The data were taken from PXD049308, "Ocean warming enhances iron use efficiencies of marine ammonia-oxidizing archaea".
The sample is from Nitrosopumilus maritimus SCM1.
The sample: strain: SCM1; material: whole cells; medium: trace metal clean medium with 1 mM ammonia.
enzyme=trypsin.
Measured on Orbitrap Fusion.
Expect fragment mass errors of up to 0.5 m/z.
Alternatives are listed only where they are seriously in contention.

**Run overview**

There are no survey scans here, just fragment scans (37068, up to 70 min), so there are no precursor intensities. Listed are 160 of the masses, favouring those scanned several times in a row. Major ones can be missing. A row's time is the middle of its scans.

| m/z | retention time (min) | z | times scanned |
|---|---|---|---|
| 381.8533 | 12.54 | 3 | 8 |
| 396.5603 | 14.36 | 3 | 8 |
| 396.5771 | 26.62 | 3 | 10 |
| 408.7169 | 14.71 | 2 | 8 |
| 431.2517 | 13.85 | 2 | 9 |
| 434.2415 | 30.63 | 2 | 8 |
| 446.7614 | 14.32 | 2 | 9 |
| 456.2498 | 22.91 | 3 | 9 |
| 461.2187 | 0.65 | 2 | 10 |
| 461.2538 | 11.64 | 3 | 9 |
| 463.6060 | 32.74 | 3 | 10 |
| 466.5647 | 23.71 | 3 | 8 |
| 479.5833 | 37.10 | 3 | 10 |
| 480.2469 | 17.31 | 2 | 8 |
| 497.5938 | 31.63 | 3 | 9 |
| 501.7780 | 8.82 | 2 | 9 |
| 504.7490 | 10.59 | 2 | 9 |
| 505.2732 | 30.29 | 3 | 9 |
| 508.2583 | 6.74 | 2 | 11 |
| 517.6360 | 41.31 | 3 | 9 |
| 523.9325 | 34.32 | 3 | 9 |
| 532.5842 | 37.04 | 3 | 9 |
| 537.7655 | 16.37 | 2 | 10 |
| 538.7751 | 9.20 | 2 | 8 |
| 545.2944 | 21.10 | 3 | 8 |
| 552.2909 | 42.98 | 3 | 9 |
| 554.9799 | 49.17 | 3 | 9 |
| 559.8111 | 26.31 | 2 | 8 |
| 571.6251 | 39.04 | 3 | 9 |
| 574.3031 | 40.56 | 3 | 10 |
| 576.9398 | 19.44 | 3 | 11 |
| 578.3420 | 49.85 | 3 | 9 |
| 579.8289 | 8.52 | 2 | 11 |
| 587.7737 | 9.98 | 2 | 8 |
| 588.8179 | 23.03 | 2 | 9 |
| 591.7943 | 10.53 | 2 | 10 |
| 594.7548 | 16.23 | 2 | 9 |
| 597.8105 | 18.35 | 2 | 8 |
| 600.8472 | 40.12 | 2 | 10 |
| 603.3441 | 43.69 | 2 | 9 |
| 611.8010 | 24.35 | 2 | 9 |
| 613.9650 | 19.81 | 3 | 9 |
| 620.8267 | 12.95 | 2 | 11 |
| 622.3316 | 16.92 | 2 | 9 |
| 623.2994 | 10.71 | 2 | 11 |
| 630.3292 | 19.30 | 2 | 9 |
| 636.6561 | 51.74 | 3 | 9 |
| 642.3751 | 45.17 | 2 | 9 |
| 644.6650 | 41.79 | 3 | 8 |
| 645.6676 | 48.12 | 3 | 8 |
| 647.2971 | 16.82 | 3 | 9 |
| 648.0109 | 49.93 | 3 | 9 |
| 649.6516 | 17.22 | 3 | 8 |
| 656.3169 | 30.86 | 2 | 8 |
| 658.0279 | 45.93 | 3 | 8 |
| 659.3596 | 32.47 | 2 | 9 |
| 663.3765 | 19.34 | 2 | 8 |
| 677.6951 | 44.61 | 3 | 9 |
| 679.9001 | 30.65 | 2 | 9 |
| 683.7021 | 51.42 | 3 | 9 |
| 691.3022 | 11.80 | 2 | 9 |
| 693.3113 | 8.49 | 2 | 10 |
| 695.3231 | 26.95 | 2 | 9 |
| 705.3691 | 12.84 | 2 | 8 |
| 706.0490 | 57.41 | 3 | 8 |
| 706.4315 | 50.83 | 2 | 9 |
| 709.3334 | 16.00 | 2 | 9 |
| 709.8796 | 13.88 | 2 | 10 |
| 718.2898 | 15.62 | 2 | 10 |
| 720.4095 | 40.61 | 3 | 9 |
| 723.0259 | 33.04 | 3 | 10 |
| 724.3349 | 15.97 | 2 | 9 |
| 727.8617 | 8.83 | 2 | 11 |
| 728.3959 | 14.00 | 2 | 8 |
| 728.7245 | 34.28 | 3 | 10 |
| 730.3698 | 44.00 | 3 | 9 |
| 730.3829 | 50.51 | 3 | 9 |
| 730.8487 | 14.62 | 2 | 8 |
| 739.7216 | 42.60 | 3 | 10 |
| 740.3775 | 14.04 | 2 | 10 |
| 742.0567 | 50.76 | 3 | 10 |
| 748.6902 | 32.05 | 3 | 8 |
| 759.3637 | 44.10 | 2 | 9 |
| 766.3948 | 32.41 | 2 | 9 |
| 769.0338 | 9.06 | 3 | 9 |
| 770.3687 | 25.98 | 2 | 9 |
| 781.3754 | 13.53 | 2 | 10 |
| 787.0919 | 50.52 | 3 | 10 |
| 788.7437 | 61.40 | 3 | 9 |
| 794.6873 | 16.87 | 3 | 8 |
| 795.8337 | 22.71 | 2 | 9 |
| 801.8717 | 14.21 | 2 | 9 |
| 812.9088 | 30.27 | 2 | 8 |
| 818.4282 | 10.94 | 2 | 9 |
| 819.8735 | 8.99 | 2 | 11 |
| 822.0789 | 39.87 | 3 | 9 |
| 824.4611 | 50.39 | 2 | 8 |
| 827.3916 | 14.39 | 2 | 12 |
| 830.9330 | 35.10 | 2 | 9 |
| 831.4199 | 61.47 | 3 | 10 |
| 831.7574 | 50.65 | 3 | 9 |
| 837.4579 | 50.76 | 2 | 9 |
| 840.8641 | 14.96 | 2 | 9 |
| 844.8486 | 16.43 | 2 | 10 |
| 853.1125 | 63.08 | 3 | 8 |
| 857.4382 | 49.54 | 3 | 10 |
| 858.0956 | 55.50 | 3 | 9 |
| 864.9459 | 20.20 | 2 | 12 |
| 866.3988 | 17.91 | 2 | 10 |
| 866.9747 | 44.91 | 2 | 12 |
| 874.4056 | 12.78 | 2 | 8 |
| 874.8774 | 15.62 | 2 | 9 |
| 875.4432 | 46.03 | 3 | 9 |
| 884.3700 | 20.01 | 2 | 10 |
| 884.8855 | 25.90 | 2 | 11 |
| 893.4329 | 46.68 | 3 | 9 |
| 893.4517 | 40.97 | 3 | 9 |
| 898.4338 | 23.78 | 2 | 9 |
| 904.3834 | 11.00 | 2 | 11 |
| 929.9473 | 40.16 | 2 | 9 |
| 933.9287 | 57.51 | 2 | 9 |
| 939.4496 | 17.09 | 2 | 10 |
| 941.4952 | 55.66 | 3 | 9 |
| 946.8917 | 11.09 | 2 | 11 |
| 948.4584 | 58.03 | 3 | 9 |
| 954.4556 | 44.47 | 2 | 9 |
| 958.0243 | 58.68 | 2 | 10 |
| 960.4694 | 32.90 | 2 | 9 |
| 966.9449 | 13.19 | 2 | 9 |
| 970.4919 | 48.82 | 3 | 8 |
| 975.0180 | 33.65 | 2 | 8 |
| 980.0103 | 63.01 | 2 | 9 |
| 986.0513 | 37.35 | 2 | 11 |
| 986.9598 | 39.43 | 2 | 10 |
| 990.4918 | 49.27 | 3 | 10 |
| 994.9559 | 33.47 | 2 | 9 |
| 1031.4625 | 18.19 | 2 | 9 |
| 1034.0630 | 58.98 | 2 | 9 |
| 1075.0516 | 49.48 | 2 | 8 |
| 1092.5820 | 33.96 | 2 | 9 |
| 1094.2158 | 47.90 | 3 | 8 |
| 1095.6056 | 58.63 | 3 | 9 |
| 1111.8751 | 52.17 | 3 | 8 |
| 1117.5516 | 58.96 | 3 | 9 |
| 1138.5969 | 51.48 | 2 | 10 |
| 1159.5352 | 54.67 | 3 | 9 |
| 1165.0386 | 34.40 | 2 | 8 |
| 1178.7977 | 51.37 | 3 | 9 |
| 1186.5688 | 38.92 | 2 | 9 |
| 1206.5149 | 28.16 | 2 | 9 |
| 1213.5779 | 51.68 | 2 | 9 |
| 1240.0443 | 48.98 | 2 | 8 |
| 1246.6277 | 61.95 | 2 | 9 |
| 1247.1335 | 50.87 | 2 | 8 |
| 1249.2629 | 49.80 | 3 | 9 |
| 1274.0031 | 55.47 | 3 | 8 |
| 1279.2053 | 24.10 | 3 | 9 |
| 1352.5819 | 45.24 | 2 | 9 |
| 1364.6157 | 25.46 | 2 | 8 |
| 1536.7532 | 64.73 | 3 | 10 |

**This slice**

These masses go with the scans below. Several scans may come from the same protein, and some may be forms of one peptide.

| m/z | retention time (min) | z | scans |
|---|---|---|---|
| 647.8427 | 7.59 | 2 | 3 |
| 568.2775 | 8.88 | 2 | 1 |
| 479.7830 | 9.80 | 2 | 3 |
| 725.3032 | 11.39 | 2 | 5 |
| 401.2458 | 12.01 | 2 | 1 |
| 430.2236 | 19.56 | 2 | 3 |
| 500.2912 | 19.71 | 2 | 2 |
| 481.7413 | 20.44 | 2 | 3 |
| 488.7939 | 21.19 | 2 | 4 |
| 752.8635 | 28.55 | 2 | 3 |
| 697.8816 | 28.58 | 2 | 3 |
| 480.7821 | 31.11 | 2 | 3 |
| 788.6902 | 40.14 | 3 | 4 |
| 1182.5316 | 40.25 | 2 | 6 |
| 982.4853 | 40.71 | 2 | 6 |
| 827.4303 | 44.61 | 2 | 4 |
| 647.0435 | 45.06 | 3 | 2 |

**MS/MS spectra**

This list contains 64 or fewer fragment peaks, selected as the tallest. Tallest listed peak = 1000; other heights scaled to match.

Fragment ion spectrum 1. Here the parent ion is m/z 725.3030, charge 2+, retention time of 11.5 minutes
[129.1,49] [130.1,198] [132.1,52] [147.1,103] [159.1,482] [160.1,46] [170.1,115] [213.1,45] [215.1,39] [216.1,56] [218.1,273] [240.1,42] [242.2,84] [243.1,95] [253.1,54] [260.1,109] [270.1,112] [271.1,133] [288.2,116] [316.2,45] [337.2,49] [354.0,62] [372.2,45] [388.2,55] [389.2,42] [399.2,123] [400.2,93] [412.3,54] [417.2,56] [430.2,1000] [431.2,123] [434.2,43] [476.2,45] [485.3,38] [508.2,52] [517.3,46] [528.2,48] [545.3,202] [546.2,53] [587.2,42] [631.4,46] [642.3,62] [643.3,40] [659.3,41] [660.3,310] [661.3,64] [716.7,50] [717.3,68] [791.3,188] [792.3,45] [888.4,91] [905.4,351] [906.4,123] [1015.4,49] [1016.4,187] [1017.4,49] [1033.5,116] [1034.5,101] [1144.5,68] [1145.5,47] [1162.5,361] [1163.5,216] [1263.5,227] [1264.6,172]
Shortlist:
  WTEQNMDDPDAK [almost certain, 99%]
Protein: 4Fe-4S ferredoxin iron-sulfur binding domain protein (Nmar_0443, A9A5E0)
Fragment matches:
129.1: y1-H2O
130.1: y1-NH3
147.1: y1
218.1: y2
260.1: a2
270.1: b2-H2O
271.1: b2-NH3
288.2: b2
316.2: y3-NH3
399.2: b3-H2O
412.3: y4-H2O
417.2: b3
430.2: y4
431.2: y4 isotope
545.3: y5 or b4
631.4: a5
659.3: b5
660.3: y6
661.3: y6 isotope
791.3: y7
792.3: y7 isotope
888.4: b7-NH3 or y8-NH3
905.4: y8
906.4: y8 isotope
1015.4: y9-H2O
1016.4: y9-NH3
1017.4: y9-NH3 isotope
1033.5: y9
1144.5: y10-H2O
1162.5: y10
1163.5: y10 isotope
1263.5: y11
1264.6: y11 isotope

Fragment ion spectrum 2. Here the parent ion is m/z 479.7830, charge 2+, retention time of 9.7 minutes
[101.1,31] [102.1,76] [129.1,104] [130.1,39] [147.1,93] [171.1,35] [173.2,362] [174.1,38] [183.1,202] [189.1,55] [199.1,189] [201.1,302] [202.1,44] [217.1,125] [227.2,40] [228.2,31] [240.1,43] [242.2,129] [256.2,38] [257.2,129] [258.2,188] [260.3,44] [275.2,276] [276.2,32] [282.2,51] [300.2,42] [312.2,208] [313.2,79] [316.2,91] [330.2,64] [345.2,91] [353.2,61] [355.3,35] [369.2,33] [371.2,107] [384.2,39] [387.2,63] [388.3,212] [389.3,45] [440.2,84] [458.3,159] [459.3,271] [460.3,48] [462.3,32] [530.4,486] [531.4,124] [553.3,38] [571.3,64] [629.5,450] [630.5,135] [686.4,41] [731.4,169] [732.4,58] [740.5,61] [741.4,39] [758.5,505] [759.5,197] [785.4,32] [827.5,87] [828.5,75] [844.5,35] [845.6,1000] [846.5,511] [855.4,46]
Shortlist:
  ISEVAAIQK [almost certain, 99%]
Protein: 4Fe-4S ferredoxin iron-sulfur binding domain protein (Nmar_0443, A9A5E0)
Fragment matches:
129.1: y1-H2O
147.1: y1
173.2: a2
183.1: b2-H2O
201.1: b2
257.2: y2-H2O
258.2: y2-NH3
275.2: y2
312.2: b3-H2O
330.2: b3
371.2: y3-NH3
388.3: y3
389.3: y3 isotope
459.3: y4
460.3: y4 isotope
530.4: y5
531.4: y5 isotope
553.3: b6-H2O
571.3: b6
629.5: y6
630.5: y6 isotope
740.5: y7-H2O
758.5: y7
759.5: y7 isotope
827.5: y8-H2O
845.6: y8
846.5: y8 isotope

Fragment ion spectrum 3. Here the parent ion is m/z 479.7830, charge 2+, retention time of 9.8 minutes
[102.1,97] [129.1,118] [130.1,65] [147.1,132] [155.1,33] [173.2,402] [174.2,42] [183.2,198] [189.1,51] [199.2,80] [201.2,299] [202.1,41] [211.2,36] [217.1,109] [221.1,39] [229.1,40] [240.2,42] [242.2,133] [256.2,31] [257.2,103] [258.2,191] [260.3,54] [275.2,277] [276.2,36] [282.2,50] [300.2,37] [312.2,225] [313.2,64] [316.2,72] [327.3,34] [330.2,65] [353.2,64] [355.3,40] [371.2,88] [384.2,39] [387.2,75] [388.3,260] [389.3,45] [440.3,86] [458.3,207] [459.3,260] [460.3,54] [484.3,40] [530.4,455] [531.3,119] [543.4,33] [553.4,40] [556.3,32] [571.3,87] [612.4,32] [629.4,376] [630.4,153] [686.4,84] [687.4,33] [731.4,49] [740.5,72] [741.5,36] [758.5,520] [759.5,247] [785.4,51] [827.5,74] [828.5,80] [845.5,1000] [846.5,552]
Same precursor as scan 2 and at about the same time. Shared peaks include scan 2's y1, y2, y3, y4, y5, y6, y7 and y8.
Shortlist:
  ISEVAAIQK [almost certain, 99%]
Protein: 4Fe-4S ferredoxin iron-sulfur binding domain protein (Nmar_0443, A9A5E0)
Fragment matches:
129.1: y1-H2O
147.1: y1
173.2: a2
183.2: b2-H2O
201.2: b2
257.2: y2-H2O
258.2: y2-NH3
275.2: y2
312.2: b3-H2O
330.2: b3
388.3: y3
389.3: y3 isotope
459.3: y4
460.3: y4 isotope
530.4: y5
531.3: y5 isotope
543.4: a6
553.4: b6-H2O
571.3: b6
612.4: y6-NH3
629.4: y6
630.4: y6 isotope
740.5: y7-H2O
758.5: y7
759.5: y7 isotope
827.5: y8-H2O
828.5: y8-NH3
845.5: y8
846.5: y8 isotope

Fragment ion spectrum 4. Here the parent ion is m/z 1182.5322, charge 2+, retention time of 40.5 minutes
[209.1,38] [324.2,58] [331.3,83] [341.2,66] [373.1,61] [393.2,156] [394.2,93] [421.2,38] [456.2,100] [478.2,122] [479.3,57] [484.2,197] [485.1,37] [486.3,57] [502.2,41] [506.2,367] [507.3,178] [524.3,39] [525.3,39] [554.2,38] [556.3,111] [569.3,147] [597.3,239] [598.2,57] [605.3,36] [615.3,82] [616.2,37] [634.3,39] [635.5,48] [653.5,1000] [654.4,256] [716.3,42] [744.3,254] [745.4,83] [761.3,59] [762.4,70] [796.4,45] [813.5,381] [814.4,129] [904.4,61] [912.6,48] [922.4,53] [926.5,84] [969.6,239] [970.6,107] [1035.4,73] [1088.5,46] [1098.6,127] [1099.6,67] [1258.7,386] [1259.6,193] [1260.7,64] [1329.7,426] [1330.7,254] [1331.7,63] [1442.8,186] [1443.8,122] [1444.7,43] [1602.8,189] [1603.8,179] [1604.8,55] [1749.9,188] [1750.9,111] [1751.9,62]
Shortlist:
  EPDC(+57.02)IFC(+57.02)LAC(+57.02)EGVC(+57.02)PPQAIK [almost certain, 99%]
Protein: 4Fe-4S ferredoxin iron-sulfur binding domain protein (Nmar_0443, A9A5E0)
Fragment matches:
209.1: b2-H2O
324.2: b3-H2O
331.3: y3
484.2: b4-H2O
485.1: b4-H2O isotope
502.2: b4
556.3: y5
597.3: b5-H2O
615.3: b5
616.2: b5 isotope
635.5: y6-H2O
653.5: y6
654.4: y6 isotope
744.3: b6-H2O
745.4: b6-H2O isotope
762.4: b6
796.4: y7-NH3
813.5: y7
814.4: y7 isotope
904.4: b7-H2O
912.6: y8
922.4: b7
969.6: y9
970.6: y9 isotope
1035.4: b8
1088.5: b9-H2O
1098.6: y10
1099.6: y10 isotope
1258.7: y11
1259.6: y11 isotope
1329.7: y12
1330.7: y12 isotope
1442.8: y13
1443.8: y13 isotope
1602.8: y14
1603.8: y14 isotope
1749.9: y15
1750.9: y15 isotope

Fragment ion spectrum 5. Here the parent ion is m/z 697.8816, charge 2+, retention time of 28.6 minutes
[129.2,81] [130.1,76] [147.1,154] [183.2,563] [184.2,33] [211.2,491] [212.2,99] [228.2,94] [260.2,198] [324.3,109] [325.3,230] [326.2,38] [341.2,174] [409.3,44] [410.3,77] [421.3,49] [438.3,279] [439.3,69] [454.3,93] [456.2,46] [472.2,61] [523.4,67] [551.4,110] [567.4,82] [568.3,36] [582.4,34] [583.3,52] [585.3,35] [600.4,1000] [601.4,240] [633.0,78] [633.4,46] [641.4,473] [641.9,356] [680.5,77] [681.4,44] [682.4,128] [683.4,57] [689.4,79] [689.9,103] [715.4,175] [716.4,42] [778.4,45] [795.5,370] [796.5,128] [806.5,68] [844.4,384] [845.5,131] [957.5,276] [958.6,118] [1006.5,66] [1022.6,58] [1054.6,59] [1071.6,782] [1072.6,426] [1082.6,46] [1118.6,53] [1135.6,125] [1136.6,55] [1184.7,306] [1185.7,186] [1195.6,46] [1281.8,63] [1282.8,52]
Shortlist:
  LPINLEDPNEIK [almost certain, 99%]
Protein: 4Fe-4S ferredoxin iron-sulfur binding domain protein (Nmar_0443, A9A5E0)
Fragment matches:
129.2: y1-H2O
147.1: y1
183.2: a2
211.2: b2
260.2: y2
324.3: b3
410.3: a4
421.3: b4-NH3
438.3: b4
439.3: b4 isotope
523.4: a5
551.4: b5
582.4: y5-H2O
583.3: y5-NH3
600.4: y5
601.4: y5 isotope
641.4: y11^2+
680.5: b6
681.4: b6 isotope
715.4: y6
716.4: y6 isotope
778.4: b7-NH3
795.5: b7
796.5: b7 isotope
844.4: y7
845.5: y7 isotope
957.5: y8
958.6: y8 isotope
1006.5: b9
1054.6: y9-NH3
1071.6: y9
1072.6: y9 isotope
1118.6: b10-NH3
1135.6: b10
1136.6: b10 isotope
1184.7: y10
1185.7: y10 isotope
1281.8: y11
1282.8: y11 isotope

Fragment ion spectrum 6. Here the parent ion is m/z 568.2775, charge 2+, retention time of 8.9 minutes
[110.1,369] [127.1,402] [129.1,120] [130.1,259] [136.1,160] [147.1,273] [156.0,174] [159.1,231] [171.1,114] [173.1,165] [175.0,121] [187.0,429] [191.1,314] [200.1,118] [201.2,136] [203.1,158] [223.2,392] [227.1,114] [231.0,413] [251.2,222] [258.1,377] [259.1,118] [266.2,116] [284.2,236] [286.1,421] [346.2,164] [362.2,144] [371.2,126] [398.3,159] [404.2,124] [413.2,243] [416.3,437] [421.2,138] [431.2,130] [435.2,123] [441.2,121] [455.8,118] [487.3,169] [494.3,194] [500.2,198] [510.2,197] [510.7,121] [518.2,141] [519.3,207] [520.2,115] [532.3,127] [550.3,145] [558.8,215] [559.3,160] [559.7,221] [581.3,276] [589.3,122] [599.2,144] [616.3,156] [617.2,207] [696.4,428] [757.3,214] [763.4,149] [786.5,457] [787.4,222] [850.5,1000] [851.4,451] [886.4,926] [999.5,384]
Shortlist:
  VWSM(+15.99)EAPTAK [almost certain, 99%]
Protein: 4Fe-4S ferredoxin iron-sulfur binding domain protein (Nmar_0443, A9A5E0)
Fragment matches:
129.1: y1-H2O
130.1: y1-NH3
147.1: y1
159.1: immonium W
200.1: y2-H2O
201.2: y2-NH3
258.1: a2
286.1: b2
398.3: y4-H2O
416.3: y4
487.3: y5
559.3: precursor-H2O^2+
616.3: y6
763.4: y7
850.5: y8
851.4: y8 isotope

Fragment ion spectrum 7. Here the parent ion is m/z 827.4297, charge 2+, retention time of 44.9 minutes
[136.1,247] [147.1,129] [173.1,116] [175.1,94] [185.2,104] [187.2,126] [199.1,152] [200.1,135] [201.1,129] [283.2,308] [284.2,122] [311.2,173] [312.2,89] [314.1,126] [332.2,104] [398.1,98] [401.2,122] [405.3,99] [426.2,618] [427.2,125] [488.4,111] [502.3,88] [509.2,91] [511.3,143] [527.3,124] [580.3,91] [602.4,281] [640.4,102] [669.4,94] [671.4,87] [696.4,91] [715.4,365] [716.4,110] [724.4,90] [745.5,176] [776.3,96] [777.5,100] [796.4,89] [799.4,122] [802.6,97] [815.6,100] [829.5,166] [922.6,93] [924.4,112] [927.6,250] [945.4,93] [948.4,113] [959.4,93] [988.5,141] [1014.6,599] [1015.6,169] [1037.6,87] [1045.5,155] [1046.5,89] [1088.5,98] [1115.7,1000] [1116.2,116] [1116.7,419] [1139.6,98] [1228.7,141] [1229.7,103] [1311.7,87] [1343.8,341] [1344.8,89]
Shortlist:
  YFDITSVLINSPER [almost certain, 99%]
Protein: Probable transcription termination protein NusA (nusA, A9A465)
Fragment matches:
175.1: y1
283.2: a2
311.2: b2
398.1: a3
401.2: y3
426.2: b3
427.2: b3 isotope
488.4: y4
511.3: a4
602.4: y5
640.4: b5
715.4: y6
716.4: y6 isotope
927.6: y8
1014.6: y9
1015.6: y9 isotope
1115.7: y10
1228.7: y11
1229.7: y11 isotope
1343.8: y12
1344.8: y12 isotope

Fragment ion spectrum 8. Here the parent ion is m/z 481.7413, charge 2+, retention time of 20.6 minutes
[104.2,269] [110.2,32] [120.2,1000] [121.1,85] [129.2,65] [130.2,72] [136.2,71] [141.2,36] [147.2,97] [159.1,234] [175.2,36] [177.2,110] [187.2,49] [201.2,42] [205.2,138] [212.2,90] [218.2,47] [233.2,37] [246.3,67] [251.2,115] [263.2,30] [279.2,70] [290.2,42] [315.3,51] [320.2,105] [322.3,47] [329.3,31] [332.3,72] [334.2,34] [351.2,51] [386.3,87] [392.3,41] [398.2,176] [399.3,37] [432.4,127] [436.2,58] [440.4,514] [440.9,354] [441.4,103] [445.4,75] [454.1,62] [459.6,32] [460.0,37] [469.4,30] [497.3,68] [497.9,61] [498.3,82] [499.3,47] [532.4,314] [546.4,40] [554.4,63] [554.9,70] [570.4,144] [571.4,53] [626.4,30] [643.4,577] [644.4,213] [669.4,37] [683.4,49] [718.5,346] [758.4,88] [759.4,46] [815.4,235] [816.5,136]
Shortlist:
  FGDPNWVK [almost certain, 99%]
Protein: 4Fe-4S ferredoxin iron-sulfur binding domain protein (Nmar_0443, A9A5E0)
Fragment matches:
129.2: y1-H2O
130.2: y1-NH3
147.2: y1
159.1: immonium W
177.2: a2
187.2: b2-H2O
205.2: b2
246.3: y2
320.2: b3
322.3: y5^2+
432.4: y3
546.4: y4
626.4: y5-NH3
643.4: y5
644.4: y5 isotope
758.4: y6
759.4: y6 isotope
815.4: y7
816.5: b7

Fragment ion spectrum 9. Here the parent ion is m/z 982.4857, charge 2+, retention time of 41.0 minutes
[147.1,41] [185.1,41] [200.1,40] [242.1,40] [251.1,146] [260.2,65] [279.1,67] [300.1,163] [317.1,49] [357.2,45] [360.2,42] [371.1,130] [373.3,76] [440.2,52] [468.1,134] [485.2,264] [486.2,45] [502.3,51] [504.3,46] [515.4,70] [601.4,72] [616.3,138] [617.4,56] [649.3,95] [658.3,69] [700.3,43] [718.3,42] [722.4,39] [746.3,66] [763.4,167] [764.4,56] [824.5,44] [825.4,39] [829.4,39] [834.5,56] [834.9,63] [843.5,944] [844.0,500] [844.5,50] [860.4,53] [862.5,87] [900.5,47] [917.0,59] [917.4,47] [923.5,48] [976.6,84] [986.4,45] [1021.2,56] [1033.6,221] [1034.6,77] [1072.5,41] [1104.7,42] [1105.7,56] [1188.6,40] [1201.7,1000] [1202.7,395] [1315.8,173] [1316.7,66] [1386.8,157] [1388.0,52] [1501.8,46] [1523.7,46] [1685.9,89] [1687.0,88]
Shortlist:
  MFPSDANPAGNVFGGEILK [almost certain, 99%]
Protein: Thioesterase superfamily protein (Nmar_1596, A9A614)
Fragment matches:
147.1: y1
251.1: a2
260.2: y2
279.1: b2
373.3: y3
485.2: y4-NH3
486.2: y4-NH3 isotope
502.3: y4
601.4: y12^2+
616.3: y6
617.4: y6 isotope
649.3: b6
658.3: y13^2+
746.3: b7-NH3
763.4: y7 or b7
834.5: y17-H2O^2+
843.5: y17^2+ or b8-NH3
860.4: b8
862.5: y8
917.0: y18^2+
976.6: y9
1033.6: y10
1034.6: y10 isotope
1104.7: y11
1201.7: y12
1202.7: y12 isotope
1315.8: y13
1316.7: y13 isotope
1386.8: y14
1388.0: y14 isotope
1501.8: y15
1685.9: y17
1687.0: y17 isotope

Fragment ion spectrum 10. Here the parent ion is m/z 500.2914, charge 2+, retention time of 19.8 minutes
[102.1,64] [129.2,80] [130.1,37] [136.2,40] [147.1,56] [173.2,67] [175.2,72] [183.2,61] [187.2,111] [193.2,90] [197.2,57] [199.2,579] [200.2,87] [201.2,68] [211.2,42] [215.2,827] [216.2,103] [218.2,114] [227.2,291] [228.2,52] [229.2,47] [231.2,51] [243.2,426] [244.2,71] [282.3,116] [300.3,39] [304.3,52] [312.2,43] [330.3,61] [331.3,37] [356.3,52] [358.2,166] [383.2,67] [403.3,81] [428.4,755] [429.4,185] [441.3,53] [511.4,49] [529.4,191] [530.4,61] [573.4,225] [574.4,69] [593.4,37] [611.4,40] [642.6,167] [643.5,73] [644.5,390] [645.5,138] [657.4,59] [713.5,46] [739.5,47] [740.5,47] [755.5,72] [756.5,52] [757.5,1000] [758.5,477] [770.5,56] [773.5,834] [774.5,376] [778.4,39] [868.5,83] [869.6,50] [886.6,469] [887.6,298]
Shortlist:
  LEDLTPLAK [almost certain, 99%]
Protein: 4Fe-4S ferredoxin iron-sulfur binding domain protein (Nmar_0443, A9A5E0)
Fragment matches:
129.2: y1-H2O
147.1: y1
215.2: a2
218.2: y2
243.2: b2
330.3: a3
331.3: y3
358.2: b3
428.4: y4
429.4: y4 isotope
511.4: y5-H2O
529.4: y5
530.4: y5 isotope
642.6: y6
643.5: y6 isotope
739.5: y7-H2O
757.5: y7
758.5: y7 isotope
868.5: y8-H2O
886.6: y8
887.6: y8 isotope

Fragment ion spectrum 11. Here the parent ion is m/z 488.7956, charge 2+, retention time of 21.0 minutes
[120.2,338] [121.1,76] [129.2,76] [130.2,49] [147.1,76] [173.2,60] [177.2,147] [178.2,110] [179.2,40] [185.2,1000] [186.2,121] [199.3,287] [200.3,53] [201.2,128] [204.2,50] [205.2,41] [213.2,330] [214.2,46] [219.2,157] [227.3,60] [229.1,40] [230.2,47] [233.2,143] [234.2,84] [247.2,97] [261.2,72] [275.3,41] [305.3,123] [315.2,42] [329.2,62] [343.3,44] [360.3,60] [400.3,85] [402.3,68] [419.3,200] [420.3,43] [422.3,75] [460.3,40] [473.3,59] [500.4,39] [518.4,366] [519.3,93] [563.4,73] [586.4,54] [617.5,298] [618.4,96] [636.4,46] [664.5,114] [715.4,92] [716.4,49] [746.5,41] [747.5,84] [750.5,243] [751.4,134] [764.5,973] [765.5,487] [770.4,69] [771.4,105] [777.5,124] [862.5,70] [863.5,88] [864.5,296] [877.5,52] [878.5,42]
Shortlist:
  VIFVVNTGK [almost certain, 99%]
Protein: Probable transcription termination protein NusA (nusA, A9A465)
Fragment matches:
120.2: immonium F
129.2: y1-H2O
147.1: y1
185.2: a2
201.2: y4-H2O^2+
204.2: y2
213.2: b2
305.3: y3
360.3: b3
402.3: y4-NH3
419.3: y4
420.3: y4 isotope
500.4: y5-H2O
518.4: y5
519.3: y5 isotope
617.5: y6
618.4: y6 isotope
746.5: y7-H2O
747.5: y7-NH3
764.5: y7
765.5: y7 isotope
877.5: y8

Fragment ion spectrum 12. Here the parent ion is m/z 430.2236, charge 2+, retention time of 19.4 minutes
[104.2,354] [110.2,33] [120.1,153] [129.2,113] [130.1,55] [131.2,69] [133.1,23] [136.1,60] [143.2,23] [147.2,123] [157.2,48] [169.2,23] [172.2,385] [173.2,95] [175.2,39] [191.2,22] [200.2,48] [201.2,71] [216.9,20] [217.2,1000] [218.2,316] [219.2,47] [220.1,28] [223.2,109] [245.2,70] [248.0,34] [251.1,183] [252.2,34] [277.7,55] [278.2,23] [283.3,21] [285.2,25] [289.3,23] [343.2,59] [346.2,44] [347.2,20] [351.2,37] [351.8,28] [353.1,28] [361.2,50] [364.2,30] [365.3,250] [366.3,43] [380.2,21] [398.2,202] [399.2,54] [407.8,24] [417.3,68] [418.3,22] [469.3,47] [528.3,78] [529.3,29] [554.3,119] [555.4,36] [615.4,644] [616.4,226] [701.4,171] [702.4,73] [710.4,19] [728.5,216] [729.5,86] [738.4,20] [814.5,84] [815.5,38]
Shortlist:
  MISYFAK [almost certain, 99%]
Protein: 4Fe-4S ferredoxin iron-sulfur binding domain protein (Nmar_0443, A9A5E0)
Fragment matches:
120.1: immonium F
129.2: y1-H2O
136.1: immonium Y
147.2: y1
200.2: y2-H2O
201.2: y2-NH3
217.2: a2
245.2: b2
365.3: y3
366.3: y3 isotope
528.3: y4
529.3: y4 isotope
615.4: y5
616.4: y5 isotope
710.4: y6-H2O
728.5: y6
729.5: y6 isotope

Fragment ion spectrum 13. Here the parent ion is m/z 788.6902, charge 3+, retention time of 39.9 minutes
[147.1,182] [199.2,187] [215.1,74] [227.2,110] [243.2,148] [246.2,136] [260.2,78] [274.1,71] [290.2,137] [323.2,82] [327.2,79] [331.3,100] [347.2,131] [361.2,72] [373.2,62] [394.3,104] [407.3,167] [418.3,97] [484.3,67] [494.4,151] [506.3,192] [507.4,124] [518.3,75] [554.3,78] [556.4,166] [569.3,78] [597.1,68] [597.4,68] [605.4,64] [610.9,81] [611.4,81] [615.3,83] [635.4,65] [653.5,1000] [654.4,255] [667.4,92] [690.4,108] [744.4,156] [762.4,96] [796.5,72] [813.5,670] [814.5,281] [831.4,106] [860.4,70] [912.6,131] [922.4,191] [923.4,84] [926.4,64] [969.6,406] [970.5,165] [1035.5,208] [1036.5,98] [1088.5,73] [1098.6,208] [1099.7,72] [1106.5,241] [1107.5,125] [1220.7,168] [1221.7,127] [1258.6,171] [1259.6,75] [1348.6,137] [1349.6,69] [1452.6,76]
Same neutral mass as scan 4, at another charge. The peaks in common include that scan's y3, y5, y6, y7, y8, y9, y10 and y11.
Shortlist:
  EPDC(+57.02)IFC(+57.02)LAC(+57.02)EGVC(+57.02)PPQAIK [almost certain, 99%]
Protein: 4Fe-4S ferredoxin iron-sulfur binding domain protein (Nmar_0443, A9A5E0)
Fragment matches:
147.1: y1
199.2: a2
227.2: b2
243.2: y2-NH3
260.2: y2
327.2: y6^2+
331.3: y3
407.3: y7^2+
484.3: b4-H2O
518.3: b8^2+
556.4: y5
597.4: b5-H2O
615.3: b5
635.4: y6-H2O
653.5: y6
654.4: y6 isotope
744.4: b6-H2O
762.4: b6
796.5: y7-NH3
813.5: y7
814.5: y7 isotope
912.6: y8
922.4: b7
923.4: b7 isotope
969.6: y9
970.5: y9 isotope
1035.5: b8
1036.5: b8 isotope
1088.5: b9-H2O
1098.6: y10
1099.7: y10 isotope
1106.5: b9
1107.5: b9 isotope
1258.6: y11
1259.6: y11 isotope
1452.6: b12

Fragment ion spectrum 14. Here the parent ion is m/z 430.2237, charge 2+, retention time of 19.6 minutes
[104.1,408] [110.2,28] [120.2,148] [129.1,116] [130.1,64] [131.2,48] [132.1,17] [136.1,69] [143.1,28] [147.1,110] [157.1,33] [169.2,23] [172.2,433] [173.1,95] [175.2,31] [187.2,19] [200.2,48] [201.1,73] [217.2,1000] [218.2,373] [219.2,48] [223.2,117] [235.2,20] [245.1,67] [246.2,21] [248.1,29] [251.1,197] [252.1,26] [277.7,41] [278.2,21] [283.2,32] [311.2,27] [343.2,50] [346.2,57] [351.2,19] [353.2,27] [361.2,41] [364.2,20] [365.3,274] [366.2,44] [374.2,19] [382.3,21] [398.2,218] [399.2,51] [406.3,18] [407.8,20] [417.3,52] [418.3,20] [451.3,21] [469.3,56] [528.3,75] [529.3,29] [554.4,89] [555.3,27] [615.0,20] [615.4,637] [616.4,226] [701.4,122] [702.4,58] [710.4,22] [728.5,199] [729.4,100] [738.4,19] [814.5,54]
The same precursor as scan 12 and at about the same time. Shared peaks include that scan's b2, y1, y3, y4, y5 and y6.
Shortlist:
  MISYFAK [almost certain, 99%]
Protein: 4Fe-4S ferredoxin iron-sulfur binding domain protein (Nmar_0443, A9A5E0)
Fragment matches:
120.2: immonium F
129.1: y1-H2O
136.1: immonium Y
147.1: y1
200.2: y2-H2O
201.1: y2-NH3
217.2: a2
218.2: y2
245.1: b2
365.3: y3
366.2: y3 isotope
528.3: y4
529.3: y4 isotope
615.4: y5
616.4: y5 isotope
710.4: y6-H2O
728.5: y6
729.4: y6 isotope

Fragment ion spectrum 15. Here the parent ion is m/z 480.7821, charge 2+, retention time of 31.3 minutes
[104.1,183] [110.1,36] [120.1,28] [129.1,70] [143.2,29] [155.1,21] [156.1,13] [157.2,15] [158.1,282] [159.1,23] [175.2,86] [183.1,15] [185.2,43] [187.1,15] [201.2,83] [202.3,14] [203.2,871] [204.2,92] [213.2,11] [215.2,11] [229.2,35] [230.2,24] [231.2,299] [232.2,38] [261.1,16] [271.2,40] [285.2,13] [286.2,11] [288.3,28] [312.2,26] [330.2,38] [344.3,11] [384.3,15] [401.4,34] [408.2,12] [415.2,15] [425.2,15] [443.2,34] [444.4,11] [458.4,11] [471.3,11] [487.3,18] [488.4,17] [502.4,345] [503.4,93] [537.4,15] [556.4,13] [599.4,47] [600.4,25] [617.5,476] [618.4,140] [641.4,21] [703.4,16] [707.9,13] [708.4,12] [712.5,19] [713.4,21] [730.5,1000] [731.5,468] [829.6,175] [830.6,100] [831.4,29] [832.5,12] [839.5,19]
Shortlist:
  MVIDTILR [almost certain, 99%]
Protein: 4Fe-4S ferredoxin iron-sulfur binding domain protein (Nmar_0443, A9A5E0)
Fragment matches:
158.1: y1-NH3
175.2: y1
203.2: a2
231.2: b2
271.2: y2-NH3
288.3: y2
401.4: y3
502.4: y4
503.4: y4 isotope
599.4: y5-H2O
617.5: y5
618.4: y5 isotope
713.4: y6-NH3
730.5: y6
731.5: y6 isotope
829.6: y7
830.6: y7 isotope

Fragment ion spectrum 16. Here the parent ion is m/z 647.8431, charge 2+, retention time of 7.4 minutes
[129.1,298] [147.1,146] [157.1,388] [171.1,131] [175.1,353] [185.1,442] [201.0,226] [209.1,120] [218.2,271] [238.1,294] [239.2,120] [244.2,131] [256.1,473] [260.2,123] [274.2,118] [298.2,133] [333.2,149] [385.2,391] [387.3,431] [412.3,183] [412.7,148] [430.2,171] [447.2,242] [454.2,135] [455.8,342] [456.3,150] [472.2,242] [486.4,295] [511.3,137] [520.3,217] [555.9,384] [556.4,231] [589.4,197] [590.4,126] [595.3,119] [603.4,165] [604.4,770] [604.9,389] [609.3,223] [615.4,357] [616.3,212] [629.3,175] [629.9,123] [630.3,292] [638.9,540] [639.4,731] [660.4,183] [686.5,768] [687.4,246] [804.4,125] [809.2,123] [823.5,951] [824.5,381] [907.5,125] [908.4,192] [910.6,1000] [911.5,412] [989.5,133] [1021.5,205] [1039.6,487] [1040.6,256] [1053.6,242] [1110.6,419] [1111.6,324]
Shortlist:
  SPAESHAEVIVR [almost certain, 99%]
Protein: Thioesterase superfamily protein (Nmar_1596, A9A614)
Fragment matches:
157.1: a2
175.1: y1
185.1: b2
238.1: b3-H2O
256.1: b3
274.2: y2
385.2: b4
387.3: y3
412.3: y7^2+
454.2: b5-H2O
455.8: y8^2+
472.2: b5
486.4: y4
511.3: b10^2+ or y9-H2O^2+
520.3: y9^2+
555.9: y10^2+
604.4: y11^2+
609.3: b6
615.4: y5
638.9: precursor-H2O^2+
686.5: y6
687.4: y6 isotope
823.5: y7
824.5: y7 isotope
908.4: b9
910.6: y8
911.5: y8 isotope
1021.5: b10
1039.6: y9
1040.6: y9 isotope
1110.6: y10
1111.6: y10 isotope

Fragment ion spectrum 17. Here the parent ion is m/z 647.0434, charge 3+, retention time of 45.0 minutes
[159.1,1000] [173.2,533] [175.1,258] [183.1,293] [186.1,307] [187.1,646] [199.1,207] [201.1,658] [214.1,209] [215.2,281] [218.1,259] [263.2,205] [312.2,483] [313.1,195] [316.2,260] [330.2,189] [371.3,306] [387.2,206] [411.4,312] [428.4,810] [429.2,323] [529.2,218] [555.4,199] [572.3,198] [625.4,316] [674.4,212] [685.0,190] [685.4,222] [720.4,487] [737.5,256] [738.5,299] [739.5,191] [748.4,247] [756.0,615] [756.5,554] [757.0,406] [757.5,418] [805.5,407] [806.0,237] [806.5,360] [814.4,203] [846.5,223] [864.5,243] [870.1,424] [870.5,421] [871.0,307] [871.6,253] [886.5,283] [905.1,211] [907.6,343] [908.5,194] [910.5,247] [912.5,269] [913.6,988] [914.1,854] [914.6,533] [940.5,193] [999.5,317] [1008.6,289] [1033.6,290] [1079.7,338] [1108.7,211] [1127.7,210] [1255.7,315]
Relative to scan 10, this peptide measures about 939.54 Da heavier. Shared peaks include that scan's y2, y4, y5 and y8.
Shortlist:
  ISEVAAIQKLEDLTPLAK [almost certain, 99%]
Protein: 4Fe-4S ferredoxin iron-sulfur binding domain protein (Nmar_0443, A9A5E0)
Fragment matches:
173.2: a2
183.1: b2-H2O
201.1: b2
218.1: y2
312.2: b3-H2O
330.2: b3
428.4: y4
529.2: y5
555.4: y10-H2O^2+
685.0: y12^2+
720.4: y13^2+
756.0: y14^2+
805.5: y15^2+
870.1: y16^2+
886.5: y8
913.6: y17^2+
940.5: b9
999.5: y9
1127.7: y10
1255.7: y11

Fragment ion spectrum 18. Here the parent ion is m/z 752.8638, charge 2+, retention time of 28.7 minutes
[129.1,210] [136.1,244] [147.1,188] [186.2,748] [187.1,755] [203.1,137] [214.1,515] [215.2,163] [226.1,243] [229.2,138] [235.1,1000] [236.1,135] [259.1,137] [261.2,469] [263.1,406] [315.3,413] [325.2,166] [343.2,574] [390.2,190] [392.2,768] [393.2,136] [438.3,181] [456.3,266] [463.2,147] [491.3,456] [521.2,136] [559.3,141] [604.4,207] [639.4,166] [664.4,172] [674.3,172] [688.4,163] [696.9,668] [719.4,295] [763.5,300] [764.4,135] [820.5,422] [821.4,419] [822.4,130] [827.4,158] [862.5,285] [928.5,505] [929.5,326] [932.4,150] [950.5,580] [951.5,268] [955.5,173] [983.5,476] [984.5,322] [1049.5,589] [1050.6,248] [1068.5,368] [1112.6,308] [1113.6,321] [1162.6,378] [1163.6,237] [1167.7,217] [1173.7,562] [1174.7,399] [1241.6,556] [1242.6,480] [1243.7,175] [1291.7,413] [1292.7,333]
Shortlist:
  NVELVEFDEDPAK [almost certain, 99%]
Protein: Probable transcription termination protein NusA (nusA, A9A465)
Fragment matches:
129.1: y1-H2O
147.1: y1
186.2: a2
214.1: b2
315.3: y3
325.2: b3-H2O
343.2: b3
438.3: b4-H2O
456.3: b4
559.3: y5
674.3: y6
821.4: y7
822.4: y7 isotope
928.5: b8-H2O
929.5: b8-H2O isotope
932.4: y8-H2O
950.5: y8
951.5: y8 isotope
1049.5: y9
1050.6: y9 isotope
1162.6: y10
1163.6: y10 isotope
1291.7: y11
1292.7: y11 isotope

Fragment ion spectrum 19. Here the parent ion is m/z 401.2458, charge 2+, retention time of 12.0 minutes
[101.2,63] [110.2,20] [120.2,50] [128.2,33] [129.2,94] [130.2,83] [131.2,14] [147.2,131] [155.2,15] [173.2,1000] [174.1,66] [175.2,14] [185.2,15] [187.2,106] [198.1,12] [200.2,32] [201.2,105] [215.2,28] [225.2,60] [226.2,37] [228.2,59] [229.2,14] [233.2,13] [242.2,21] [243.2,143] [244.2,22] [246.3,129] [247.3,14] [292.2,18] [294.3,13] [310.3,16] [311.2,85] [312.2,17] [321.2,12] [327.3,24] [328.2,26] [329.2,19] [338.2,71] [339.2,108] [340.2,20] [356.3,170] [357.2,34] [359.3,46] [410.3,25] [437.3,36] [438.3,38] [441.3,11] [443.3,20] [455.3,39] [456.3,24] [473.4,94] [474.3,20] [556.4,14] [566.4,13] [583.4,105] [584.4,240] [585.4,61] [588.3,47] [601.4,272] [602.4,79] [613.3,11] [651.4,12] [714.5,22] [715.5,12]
Shortlist:
  SLQNIVK [almost certain, 99%]
Protein: Probable transcription termination protein NusA (nusA, A9A465)
Fragment matches:
129.2: y1-H2O
147.2: y1
173.2: a2
201.2: b2
228.2: y2-H2O
246.3: y2
311.2: b3-H2O
359.3: y3
443.3: b4
455.3: y4-H2O
473.4: y4
474.3: y4 isotope
583.4: y5-H2O
584.4: y5-NH3
585.4: y5-NH3 isotope
601.4: y5
602.4: y5 isotope
714.5: y6
715.5: y6 isotope

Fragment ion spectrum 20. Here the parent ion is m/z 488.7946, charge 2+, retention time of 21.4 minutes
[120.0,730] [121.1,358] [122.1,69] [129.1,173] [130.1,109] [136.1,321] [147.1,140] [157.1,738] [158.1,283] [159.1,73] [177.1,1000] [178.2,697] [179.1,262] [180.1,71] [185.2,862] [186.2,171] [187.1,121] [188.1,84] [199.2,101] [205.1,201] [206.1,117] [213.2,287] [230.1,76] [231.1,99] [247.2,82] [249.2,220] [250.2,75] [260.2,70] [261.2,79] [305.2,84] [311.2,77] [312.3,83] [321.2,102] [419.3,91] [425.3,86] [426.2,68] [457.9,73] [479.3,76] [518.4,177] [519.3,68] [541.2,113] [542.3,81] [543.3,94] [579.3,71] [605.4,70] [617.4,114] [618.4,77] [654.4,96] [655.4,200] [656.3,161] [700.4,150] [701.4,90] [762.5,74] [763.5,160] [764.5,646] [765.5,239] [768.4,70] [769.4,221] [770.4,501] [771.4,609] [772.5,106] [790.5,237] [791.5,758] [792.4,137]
The same precursor as scan 11 and at about the same time. Recurring here: scan 11's b2, y1, y3, y4, y5, y6 and y7.
Shortlist:
  VIFVVNTGK [almost certain, 99%]
Protein: Probable transcription termination protein NusA (nusA, A9A465)
Fragment matches:
120.0: immonium F
129.1: y1-H2O
147.1: y1
185.2: a2
213.2: b2
305.2: y3
419.3: y4
518.4: y5
519.3: y5 isotope
617.4: y6
654.4: b6-H2O
655.4: b6-NH3
764.5: y7
765.5: y7 isotope

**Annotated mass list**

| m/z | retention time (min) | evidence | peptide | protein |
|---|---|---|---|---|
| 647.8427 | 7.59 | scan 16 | SPAESHAEVIVR | Thioesterase superfamily protein (A9A614) |
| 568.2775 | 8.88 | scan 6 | VWSM(+15.99)EAPTAK | 4Fe-4S ferredoxin iron-sulfur binding domain protein (A9A5E0) |
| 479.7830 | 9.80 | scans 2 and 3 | ISEVAAIQK | 4Fe-4S ferredoxin iron-sulfur binding domain protein (A9A5E0) |
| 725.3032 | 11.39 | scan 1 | WTEQNMDDPDAK | 4Fe-4S ferredoxin iron-sulfur binding domain protein (A9A5E0) |
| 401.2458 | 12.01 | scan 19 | SLQNIVK | nusA |
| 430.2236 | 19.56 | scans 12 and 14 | MISYFAK | 4Fe-4S ferredoxin iron-sulfur binding domain protein (A9A5E0) |
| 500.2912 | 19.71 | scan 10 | LEDLTPLAK | 4Fe-4S ferredoxin iron-sulfur binding domain protein (A9A5E0) |
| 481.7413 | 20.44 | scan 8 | FGDPNWVK | 4Fe-4S ferredoxin iron-sulfur binding domain protein (A9A5E0) |
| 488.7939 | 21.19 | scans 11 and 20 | VIFVVNTGK | nusA |
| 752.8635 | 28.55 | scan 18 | NVELVEFDEDPAK | nusA |
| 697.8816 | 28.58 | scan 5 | LPINLEDPNEIK | 4Fe-4S ferredoxin iron-sulfur binding domain protein (A9A5E0) |
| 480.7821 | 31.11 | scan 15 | MVIDTILR | 4Fe-4S ferredoxin iron-sulfur binding domain protein (A9A5E0) |
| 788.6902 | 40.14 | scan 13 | EPDC(+57.02)IFC(+57.02)LAC(+57.02)EGVC(+57.02)PPQAIK | 4Fe-4S ferredoxin iron-sulfur binding domain protein (A9A5E0) |
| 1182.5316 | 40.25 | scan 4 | EPDC(+57.02)IFC(+57.02)LAC(+57.02)EGVC(+57.02)PPQAIK | 4Fe-4S ferredoxin iron-sulfur binding domain protein (A9A5E0) |
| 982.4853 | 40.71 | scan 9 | MFPSDANPAGNVFGGEILK | Thioesterase superfamily protein (A9A614) |
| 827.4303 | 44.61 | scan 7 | YFDITSVLINSPER | nusA |
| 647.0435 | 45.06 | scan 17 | ISEVAAIQKLEDLTPLAK | 4Fe-4S ferredoxin iron-sulfur binding domain protein (A9A5E0) |

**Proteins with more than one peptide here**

- Scans 1, 2, 3, 4, 5, 6, 8, 10, 12, 13, 14, 15 and 17: 10 peptides of 4Fe-4S ferredoxin iron-sulfur binding domain protein (Nmar_0443, A9A5E0). These scans cover residues 9-18, 34-45, 70-81, 112-119, 131-138, 146-152, 156-173 and 291-310 of its 315 residues.
- Scans 7, 11, 18, 19 and 20: 4 peptides of Probable transcription termination protein NusA (nusA, A9A465). These scans cover residues 38-46, 60-66, 68-80 and 136-149 of its 154 residues.
- Scans 9 and 16: 2 peptides of Thioesterase superfamily protein (Nmar_1596, A9A614). These scans cover residues 11-41 of its 161 residues.